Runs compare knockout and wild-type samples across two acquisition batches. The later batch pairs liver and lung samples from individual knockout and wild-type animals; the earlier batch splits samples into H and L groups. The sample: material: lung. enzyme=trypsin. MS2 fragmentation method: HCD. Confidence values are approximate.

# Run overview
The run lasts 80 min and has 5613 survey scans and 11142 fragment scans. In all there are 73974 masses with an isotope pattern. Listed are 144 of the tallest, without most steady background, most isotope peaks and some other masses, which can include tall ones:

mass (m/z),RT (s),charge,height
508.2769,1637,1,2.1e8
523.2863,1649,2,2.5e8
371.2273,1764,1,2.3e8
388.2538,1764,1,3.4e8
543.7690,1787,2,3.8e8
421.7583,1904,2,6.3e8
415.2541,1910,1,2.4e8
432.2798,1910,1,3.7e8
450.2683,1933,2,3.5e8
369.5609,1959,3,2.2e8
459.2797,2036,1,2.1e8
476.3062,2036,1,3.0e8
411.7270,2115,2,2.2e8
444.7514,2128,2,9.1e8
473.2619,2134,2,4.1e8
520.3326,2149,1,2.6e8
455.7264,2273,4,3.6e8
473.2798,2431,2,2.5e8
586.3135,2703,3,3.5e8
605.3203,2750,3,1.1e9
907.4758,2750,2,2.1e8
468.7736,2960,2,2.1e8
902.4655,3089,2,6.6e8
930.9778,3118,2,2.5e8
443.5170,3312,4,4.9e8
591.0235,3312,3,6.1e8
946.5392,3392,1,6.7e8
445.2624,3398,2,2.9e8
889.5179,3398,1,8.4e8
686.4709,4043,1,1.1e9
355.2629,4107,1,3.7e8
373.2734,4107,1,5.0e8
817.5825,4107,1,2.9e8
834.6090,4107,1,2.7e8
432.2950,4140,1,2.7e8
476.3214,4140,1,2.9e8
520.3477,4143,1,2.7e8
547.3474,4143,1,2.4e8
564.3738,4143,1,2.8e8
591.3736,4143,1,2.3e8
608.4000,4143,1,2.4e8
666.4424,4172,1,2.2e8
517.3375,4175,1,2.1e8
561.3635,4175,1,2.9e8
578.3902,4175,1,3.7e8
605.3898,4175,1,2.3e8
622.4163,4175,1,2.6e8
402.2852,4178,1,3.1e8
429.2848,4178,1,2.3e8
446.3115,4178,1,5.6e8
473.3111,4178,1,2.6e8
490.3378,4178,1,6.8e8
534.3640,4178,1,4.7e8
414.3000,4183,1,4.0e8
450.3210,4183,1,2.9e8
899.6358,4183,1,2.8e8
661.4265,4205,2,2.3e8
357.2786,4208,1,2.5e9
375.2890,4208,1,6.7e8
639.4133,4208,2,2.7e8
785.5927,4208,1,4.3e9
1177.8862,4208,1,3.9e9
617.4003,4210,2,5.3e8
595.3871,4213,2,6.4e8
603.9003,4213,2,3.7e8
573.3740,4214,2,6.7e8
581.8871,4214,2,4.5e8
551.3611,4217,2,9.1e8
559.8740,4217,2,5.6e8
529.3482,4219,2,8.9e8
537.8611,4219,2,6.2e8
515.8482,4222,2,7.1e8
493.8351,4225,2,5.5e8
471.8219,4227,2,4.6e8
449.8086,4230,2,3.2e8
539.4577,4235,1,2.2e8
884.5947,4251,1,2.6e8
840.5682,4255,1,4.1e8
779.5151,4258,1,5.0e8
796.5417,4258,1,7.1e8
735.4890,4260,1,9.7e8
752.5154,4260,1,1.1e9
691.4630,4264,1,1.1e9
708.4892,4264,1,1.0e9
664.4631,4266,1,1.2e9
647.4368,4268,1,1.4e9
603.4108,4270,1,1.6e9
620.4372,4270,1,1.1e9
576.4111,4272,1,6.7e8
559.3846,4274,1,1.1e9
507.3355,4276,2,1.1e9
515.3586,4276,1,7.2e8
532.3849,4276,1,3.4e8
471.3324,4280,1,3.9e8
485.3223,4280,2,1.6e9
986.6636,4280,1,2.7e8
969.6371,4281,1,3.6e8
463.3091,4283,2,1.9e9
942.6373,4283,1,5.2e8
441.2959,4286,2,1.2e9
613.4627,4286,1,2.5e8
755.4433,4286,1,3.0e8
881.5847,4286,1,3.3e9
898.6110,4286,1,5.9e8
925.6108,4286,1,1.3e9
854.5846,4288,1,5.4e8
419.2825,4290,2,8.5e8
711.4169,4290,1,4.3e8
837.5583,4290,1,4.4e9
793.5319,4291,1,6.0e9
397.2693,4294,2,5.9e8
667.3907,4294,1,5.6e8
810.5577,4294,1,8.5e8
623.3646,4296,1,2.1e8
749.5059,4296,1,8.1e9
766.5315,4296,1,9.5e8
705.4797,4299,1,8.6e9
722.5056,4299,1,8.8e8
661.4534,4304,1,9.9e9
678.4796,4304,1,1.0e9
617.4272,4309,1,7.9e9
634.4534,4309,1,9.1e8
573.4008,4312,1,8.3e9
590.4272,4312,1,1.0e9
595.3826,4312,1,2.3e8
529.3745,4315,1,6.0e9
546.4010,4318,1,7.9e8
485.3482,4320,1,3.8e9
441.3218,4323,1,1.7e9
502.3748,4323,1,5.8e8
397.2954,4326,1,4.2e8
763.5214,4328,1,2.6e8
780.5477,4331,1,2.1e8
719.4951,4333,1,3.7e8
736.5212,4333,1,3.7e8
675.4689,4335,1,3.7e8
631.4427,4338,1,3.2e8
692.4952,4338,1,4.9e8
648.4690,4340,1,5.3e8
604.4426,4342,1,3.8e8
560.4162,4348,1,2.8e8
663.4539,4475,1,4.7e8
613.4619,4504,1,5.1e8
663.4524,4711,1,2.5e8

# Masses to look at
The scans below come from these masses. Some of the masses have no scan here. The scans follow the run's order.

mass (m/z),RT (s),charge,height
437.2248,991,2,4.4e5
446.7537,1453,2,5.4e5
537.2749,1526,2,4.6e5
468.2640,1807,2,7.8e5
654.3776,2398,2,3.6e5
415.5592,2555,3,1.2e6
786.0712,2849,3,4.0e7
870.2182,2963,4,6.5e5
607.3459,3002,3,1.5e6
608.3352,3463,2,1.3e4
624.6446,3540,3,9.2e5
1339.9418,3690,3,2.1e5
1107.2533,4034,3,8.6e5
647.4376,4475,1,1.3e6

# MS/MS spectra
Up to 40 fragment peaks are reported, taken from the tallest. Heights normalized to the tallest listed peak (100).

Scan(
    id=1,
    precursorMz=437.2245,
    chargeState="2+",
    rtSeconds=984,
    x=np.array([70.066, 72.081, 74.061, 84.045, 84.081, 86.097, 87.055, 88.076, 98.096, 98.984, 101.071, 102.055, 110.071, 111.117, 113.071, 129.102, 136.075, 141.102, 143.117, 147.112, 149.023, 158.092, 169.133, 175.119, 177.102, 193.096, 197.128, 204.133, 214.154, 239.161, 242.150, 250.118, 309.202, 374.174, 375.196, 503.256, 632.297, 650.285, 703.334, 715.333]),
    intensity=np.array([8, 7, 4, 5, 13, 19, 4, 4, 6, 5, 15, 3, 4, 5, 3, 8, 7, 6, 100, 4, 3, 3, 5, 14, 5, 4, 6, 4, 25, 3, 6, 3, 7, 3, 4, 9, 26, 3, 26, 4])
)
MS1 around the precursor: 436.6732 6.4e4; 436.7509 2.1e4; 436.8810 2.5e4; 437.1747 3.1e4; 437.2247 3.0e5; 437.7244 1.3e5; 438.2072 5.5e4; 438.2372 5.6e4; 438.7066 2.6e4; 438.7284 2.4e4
Assignment: (cam)-LAEQAER
ID confidence: 85%
Lower-ranked matches: other (prob. 15%)
Ion assignments: 84.05 (Imm-E-H2O), 86.10 (Imm-L/I), 101.07 (Imm-Q), 102.06 (Imm-E), 143.12 (a1), 158.09 (y1-NH3), 175.12 (y1), 214.15 (a2), 242.15 (b2), 375.20 (y3), 503.26 (y4), 632.30 (y5), 703.33 (y6)

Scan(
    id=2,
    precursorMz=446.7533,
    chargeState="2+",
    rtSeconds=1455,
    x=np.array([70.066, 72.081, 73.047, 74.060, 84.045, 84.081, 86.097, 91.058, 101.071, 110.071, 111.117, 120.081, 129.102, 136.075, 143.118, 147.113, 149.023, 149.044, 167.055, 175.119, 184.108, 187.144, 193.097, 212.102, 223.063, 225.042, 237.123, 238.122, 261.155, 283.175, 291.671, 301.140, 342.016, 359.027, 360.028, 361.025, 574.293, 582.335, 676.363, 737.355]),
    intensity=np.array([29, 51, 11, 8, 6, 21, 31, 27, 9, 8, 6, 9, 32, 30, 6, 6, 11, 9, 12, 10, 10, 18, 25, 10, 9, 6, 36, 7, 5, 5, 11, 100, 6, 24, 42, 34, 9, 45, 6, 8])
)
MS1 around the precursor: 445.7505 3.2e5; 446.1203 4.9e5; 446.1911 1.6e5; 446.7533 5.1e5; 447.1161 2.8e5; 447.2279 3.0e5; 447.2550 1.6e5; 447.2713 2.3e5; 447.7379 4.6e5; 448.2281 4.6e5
Assignment: (cam)-GPVPAAPAR
ID confidence: 35%
Lower-ranked matches: other (prob. 65%)
Ion assignments: 70.07 (Imm-P), 72.08 (Imm-V), 175.12 (y1), 184.11 (a2), 212.10 (b2), 283.18 (a3), 291.67 (y6++), 582.34 (y6)

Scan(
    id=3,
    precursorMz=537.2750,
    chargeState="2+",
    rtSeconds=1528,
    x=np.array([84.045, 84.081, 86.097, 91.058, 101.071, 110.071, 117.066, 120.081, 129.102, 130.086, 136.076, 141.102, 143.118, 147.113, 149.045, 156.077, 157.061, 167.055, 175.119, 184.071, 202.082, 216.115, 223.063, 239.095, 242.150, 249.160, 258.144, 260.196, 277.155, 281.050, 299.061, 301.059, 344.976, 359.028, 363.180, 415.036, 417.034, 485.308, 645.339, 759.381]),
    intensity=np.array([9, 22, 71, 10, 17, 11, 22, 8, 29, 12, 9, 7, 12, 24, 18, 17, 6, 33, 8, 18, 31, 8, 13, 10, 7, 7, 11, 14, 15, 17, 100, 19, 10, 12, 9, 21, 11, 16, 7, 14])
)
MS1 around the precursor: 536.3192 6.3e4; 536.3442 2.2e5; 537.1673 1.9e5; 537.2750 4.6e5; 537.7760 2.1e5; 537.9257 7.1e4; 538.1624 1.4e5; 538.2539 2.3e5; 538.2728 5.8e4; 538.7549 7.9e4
Assignment: (cam)-SGINC(cam)PIQK
ID confidence: 70%
Lower-ranked matches: other (prob. 30%)
Ion assignments: 84.05 (Imm-Q-NH3), 84.08 (Imm-K-NH3), 86.10 (Imm-L/I), 101.07 (Imm-Q), 117.07 (a1), 129.10 (y1-H2O), 130.09 (y1-NH3), 147.11 (y1), 184.07 (b2-H2O), 202.08 (b2), 258.14 (y2-NH3), 485.31 (y4), 645.34 (y5), 759.38 (y6)

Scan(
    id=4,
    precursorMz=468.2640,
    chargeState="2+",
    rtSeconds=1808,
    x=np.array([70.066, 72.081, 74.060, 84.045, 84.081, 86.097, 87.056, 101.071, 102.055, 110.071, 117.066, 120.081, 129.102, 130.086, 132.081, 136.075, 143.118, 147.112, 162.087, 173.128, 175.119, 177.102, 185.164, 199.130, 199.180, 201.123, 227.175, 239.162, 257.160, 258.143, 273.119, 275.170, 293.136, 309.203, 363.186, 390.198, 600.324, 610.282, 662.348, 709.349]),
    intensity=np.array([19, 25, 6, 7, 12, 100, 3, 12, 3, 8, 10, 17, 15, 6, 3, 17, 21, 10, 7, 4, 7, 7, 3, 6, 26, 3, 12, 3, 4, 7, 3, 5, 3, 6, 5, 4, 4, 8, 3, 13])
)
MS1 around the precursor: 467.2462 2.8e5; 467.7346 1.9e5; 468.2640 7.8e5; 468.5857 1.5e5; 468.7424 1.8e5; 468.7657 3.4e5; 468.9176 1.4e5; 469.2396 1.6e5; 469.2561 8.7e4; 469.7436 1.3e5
Assignment: ILVGYDQK
ID confidence: 99%
Lower-ranked matches: none
Ion assignments: 72.08 (Imm-V), 84.05 (Imm-Q-NH3), 84.08 (Imm-K-NH3), 86.10 (Imm-L/I), 101.07 (Imm-Q), 129.10 (y1-H2O), 130.09 (y1-NH3), 136.08 (Imm-Y), 147.11 (y1), 199.18 (a2), 227.18 (b2), 257.16 (y2-H2O), 258.14 (y2-NH3), 275.17 (y2), 390.20 (y3), 610.28 (y5), 709.35 (y6)

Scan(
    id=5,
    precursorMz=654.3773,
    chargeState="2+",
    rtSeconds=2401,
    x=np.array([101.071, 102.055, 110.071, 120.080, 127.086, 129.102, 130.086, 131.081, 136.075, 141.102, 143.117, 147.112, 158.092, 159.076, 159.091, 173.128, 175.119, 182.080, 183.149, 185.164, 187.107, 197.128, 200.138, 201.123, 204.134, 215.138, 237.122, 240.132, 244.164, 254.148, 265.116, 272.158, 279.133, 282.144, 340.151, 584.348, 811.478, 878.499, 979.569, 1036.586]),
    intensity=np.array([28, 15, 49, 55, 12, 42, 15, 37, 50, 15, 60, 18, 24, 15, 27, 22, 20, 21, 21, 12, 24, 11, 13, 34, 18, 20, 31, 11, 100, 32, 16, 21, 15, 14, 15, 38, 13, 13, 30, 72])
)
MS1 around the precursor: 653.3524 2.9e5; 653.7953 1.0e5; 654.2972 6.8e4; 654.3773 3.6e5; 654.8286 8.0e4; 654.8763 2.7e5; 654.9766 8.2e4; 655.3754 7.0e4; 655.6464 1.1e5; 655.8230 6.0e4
Assignment: (cam)-TLGPANLPLAQR
ID confidence: 65%
Lower-ranked matches: other (prob. 35%)
Ion assignments: 101.07 (Imm-Q), 131.08 (a1), 158.09 (y1-NH3), 159.08 (b1), 175.12 (y1), 244.16 (a2), 254.15 (b2-H2O), 272.16 (b2), 584.35 (y5), 811.48 (y7), 979.57 (y9), 1036.59 (y10)

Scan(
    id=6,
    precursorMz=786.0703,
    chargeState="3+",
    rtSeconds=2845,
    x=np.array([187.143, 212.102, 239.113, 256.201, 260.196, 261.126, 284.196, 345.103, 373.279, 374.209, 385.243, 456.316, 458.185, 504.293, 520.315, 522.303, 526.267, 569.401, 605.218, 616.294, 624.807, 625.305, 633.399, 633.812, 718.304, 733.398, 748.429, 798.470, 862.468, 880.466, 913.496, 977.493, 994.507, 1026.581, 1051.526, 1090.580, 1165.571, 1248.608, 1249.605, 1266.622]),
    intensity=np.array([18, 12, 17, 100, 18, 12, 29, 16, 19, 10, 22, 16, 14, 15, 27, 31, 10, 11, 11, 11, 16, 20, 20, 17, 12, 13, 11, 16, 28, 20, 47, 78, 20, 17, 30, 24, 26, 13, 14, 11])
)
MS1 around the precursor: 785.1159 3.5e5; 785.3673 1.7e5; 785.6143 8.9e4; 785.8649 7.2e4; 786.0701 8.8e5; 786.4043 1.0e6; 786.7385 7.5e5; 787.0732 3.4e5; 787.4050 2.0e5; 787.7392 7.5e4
Assignment: (cam)-IITHPNFNGNTLDNDIM(ox)LIK
ID confidence: 65%
Lower-ranked matches: other (prob. 35%)
Ion assignments: 187.14 (y3++), 212.10 (internal PN), 239.11 (internal TH), 256.20 (a2), 260.20 (y2), 261.13 (internal IM(ox)), 284.20 (b2), 345.10 (internal DND), 373.28 (y3), 374.21 (internal IM(ox)L), 385.24 (b3), 456.32 (y4-CH4SO), 458.19 (internal LDND), 504.29 (b4-H2O), 520.32 (y4), 522.30 (b4), 526.27 (b9++), 569.40 (y5-CH4SO), 624.81 (b11-H2O++), 625.31 (b11-NH3++), 633.40 (y5), 633.81 (b11++), 733.40 (b6), 748.43 (y6), 798.47 (y7-CH4SO), 862.47 (y7), 880.47 (b7), 913.50 (y8-CH4SO), 977.49 (y8), 994.51 (b8), 1026.58 (y9-CH4SO), 1051.53 (b9), 1090.58 (y9), 1165.57 (b10), 1248.61 (b11-H2O), 1249.61 (b11-H2O iso1), 1266.62 (b11)

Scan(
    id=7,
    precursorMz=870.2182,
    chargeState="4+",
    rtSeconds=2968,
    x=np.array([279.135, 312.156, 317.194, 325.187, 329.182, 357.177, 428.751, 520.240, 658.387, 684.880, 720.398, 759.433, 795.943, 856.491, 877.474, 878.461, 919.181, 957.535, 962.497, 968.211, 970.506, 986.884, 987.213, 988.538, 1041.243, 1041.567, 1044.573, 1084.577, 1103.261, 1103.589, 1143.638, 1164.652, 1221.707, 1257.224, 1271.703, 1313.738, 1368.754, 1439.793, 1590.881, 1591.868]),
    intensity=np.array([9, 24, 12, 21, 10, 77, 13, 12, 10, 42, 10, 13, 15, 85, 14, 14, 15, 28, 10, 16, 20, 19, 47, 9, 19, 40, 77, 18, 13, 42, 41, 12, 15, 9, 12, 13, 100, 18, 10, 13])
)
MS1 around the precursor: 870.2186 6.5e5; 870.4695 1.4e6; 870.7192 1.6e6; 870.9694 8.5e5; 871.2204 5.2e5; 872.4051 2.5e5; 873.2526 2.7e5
Assignment: (cam)-LGEYGFQNAILVRYTQKAPQVSTPTLVEAAR
ID confidence: 75%
Lower-ranked matches: other (prob. 25%)
Ion assignments: 317.19 (y3), 325.19 (internal PQV), 329.18 (a3), 357.18 (b3), 428.75 (y8++), 520.24 (b4), 658.39 (y6), 684.88 (y13++), 720.40 (y14++), 759.43 (y7), 856.49 (y8), 957.54 (y9), 986.88 (y27+++), 987.21 (y27+++ iso1), 1041.24 (y28+++), 1041.57 (y28+++ iso1), 1044.57 (y10), 1103.26 (y30+++), 1103.59 (y30+++ iso1), 1143.64 (y11), 1164.65 (y21++), 1271.70 (y12), 1313.74 (y24++), 1368.75 (y13), 1439.79 (y14)

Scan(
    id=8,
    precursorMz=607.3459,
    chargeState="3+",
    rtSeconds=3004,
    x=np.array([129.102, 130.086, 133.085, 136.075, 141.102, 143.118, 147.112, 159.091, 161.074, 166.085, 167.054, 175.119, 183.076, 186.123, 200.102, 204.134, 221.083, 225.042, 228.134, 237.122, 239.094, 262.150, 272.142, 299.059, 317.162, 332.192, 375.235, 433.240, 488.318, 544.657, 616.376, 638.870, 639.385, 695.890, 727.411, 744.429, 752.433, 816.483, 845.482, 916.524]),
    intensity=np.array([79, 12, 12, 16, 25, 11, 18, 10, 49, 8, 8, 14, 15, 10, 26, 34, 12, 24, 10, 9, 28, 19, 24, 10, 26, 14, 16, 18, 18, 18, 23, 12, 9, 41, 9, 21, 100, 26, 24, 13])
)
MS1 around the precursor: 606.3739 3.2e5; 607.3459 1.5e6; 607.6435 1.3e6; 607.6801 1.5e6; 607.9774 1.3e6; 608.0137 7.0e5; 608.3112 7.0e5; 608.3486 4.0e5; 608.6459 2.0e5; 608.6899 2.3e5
Assignment: (cam)-MKLNFSGLRALVTGAGK
ID confidence: 85%
Lower-ranked matches: other (prob. 15%)
Ion assignments: 129.10 (y1-H2O), 130.09 (y1-NH3), 147.11 (y1), 161.07 (a1), 186.12 (y2-H2O), 204.13 (y2), 228.13 (internal LN), 317.16 (b2), 332.19 (y4), 433.24 (y5), 544.66 (y16+++), 638.87 (y13++), 695.89 (y14++), 752.43 (y15++), 816.48 (y16++)

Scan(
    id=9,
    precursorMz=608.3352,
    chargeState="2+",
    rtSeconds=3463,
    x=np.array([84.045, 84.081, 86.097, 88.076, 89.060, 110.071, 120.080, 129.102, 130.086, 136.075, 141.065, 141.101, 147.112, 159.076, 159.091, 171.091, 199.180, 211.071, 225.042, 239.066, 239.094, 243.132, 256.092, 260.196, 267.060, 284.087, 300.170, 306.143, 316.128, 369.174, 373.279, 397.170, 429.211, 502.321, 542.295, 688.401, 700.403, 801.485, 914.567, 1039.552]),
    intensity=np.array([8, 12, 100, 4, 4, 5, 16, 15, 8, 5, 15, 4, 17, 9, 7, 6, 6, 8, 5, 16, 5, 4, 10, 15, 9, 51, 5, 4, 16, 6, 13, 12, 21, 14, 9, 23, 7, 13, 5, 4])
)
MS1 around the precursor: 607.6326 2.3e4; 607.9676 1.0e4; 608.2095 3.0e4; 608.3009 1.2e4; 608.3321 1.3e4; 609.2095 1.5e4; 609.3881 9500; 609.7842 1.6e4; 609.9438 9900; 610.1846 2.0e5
Assignment: (cam)-EDLIWEILK
ID confidence: 50%
Lower-ranked matches: ED(cam)LIWEILK (prob. 10%); E(cam)DLIWEILK (prob. 10%); other (prob. 30%)
Positional isomers that this scan does not fully resolve.
Ion assignments under the best match: 84.05 (Imm-E-H2O), 84.08 (Imm-K-NH3), 86.10 (Imm-L/I), 129.10 (y1-H2O), 130.09 (y1-NH3), 147.11 (y1), 159.08 (a1), 159.09 (Imm-W), 243.13 (internal EI), 260.20 (y2), 284.09 (b2-H2O), 300.17 (internal IW), 316.13 (internal WE), 373.28 (y3), 397.17 (b3-H2O), 429.21 (internal IWE), 502.32 (y4), 542.30 (internal LIWE), 688.40 (y5), 801.49 (y6), 914.57 (y7)

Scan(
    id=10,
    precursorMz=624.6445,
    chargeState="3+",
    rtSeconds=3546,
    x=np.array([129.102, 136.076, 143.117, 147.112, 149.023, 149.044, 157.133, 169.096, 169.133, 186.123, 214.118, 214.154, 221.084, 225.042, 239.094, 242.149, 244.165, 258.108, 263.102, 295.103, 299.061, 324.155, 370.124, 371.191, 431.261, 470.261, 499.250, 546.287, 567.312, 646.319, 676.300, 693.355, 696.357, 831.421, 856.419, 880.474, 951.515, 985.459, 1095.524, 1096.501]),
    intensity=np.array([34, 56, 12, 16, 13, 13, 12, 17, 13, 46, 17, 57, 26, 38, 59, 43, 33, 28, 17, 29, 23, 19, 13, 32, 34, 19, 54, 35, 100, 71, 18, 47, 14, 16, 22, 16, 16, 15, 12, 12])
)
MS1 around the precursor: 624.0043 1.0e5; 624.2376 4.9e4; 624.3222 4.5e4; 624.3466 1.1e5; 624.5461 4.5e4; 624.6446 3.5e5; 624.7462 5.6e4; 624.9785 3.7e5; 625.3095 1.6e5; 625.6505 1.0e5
Assignment: (cam)-ALEQFLQEYFDGNLK
ID confidence: 75%
Lower-ranked matches: other (prob. 25%)
Ion assignments: 129.10 (y1-H2O), 136.08 (Imm-Y), 147.11 (y1), 214.15 (a2), 242.15 (b2), 258.11 (internal EQ), 263.10 (internal FD), 371.19 (b3), 431.26 (y4), 499.25 (b4), 546.29 (y5), 646.32 (b5), 693.36 (y6), 856.42 (y7), 985.46 (y8), 1096.50 (y9-NH3)

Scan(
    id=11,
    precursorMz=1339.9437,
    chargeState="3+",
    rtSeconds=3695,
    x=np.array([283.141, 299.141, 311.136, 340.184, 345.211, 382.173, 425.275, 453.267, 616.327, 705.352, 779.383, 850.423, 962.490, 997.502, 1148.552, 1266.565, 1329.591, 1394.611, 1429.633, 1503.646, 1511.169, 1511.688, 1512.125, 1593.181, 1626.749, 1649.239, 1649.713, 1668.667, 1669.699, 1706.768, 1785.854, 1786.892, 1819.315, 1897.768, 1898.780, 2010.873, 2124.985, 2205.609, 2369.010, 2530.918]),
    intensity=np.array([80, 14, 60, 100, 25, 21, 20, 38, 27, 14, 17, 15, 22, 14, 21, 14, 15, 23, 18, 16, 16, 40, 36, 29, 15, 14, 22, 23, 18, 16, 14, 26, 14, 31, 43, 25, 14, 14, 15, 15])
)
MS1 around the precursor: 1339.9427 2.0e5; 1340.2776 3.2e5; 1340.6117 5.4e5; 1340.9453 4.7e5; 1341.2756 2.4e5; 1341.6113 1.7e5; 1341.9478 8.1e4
Assignment: FYAPELLYYAEQYNEILTQC(cam)C(cam)AEADKESC(cam)LTPK
ID confidence: 90%
Lower-ranked matches: none
Ion assignments: 283.14 (a2), 311.14 (b2), 340.18 (internal PEL), 345.21 (y3), 382.17 (b3), 453.27 (internal PELL), 616.33 (internal PELLY), 705.35 (y6), 779.38 (internal PELLYY), 962.49 (y8), 997.50 (b8), 1148.55 (y10), 1329.59 (y22++), 1429.63 (y24++), 1511.17 (y25++), 1511.69 (y25++ iso1), 1649.24 (y27++), 1668.67 (y14), 1897.77 (y16), 1898.78 (y16 iso1), 2010.87 (y17)

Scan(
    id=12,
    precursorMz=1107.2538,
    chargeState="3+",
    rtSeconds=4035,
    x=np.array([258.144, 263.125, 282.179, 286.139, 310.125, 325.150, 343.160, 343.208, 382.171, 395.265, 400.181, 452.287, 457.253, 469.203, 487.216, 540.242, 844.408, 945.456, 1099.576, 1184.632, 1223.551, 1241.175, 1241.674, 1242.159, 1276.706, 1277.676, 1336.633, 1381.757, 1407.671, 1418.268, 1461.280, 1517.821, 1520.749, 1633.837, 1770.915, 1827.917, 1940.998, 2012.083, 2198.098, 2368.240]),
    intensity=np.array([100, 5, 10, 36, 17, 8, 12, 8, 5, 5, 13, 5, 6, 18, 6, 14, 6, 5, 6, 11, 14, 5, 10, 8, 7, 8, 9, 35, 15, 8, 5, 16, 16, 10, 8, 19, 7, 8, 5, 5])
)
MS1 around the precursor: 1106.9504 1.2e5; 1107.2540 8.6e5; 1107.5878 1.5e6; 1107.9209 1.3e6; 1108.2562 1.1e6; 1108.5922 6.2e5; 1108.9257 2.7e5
Assignment: (cam)-DLGGSAPLAIGLSVALGHLLAIDYTGC(cam)GINPAR
ID confidence: 70%
Lower-ranked matches: other (prob. 30%)
Ion assignments: 258.14 (a2), 282.18 (internal APL), 286.14 (b2), 325.15 (b3-H2O), 343.16 (b3), 343.21 (y3), 382.17 (b4-H2O), 395.27 (internal PLAI), 400.18 (b4), 452.29 (internal PLAIG), 457.25 (y4), 469.20 (b5-H2O), 487.22 (b5), 540.24 (b6-H2O), 844.41 (y8), 945.46 (y9), 1099.58 (y21++), 1184.63 (y23++), 1223.55 (y11), 1241.18 (y24++), 1241.67 (y24++ iso1), 1242.16 (y24++ iso2), 1276.71 (y25++), 1336.63 (y12), 1381.76 (y27++), 1407.67 (y13), 1517.82 (y31++), 1520.75 (y14), 1633.84 (y15), 1770.92 (y16), 1827.92 (y17), 1941.00 (y18), 2368.24 (y23)

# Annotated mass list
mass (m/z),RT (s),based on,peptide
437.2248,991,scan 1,(cam)-LAEQAER
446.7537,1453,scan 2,(cam)-GPVPAAPAR (only a guess)
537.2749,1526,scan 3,(cam)-SGINC(cam)PIQK (uncertain)
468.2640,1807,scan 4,ILVGYDQK
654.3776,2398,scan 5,(cam)-TLGPANLPLAQR (uncertain)
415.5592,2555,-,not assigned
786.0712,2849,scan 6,(cam)-IITHPNFNGNTLDNDIM(ox)LIK (uncertain)
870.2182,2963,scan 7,(cam)-LGEYGFQNAILVRYTQKAPQVSTPTLVEAAR (uncertain)
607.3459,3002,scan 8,(cam)-MKLNFSGLRALVTGAGK
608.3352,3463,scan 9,(cam)-EDLIWEILK (uncertain)
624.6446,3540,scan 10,(cam)-ALEQFLQEYFDGNLK (uncertain)
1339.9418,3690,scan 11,FYAPELLYYAEQYNEILTQC(cam)C(cam)AEADKESC(cam)LTPK
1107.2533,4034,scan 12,(cam)-DLGGSAPLAIGLSVALGHLLAIDYTGC(cam)GINPAR (uncertain)
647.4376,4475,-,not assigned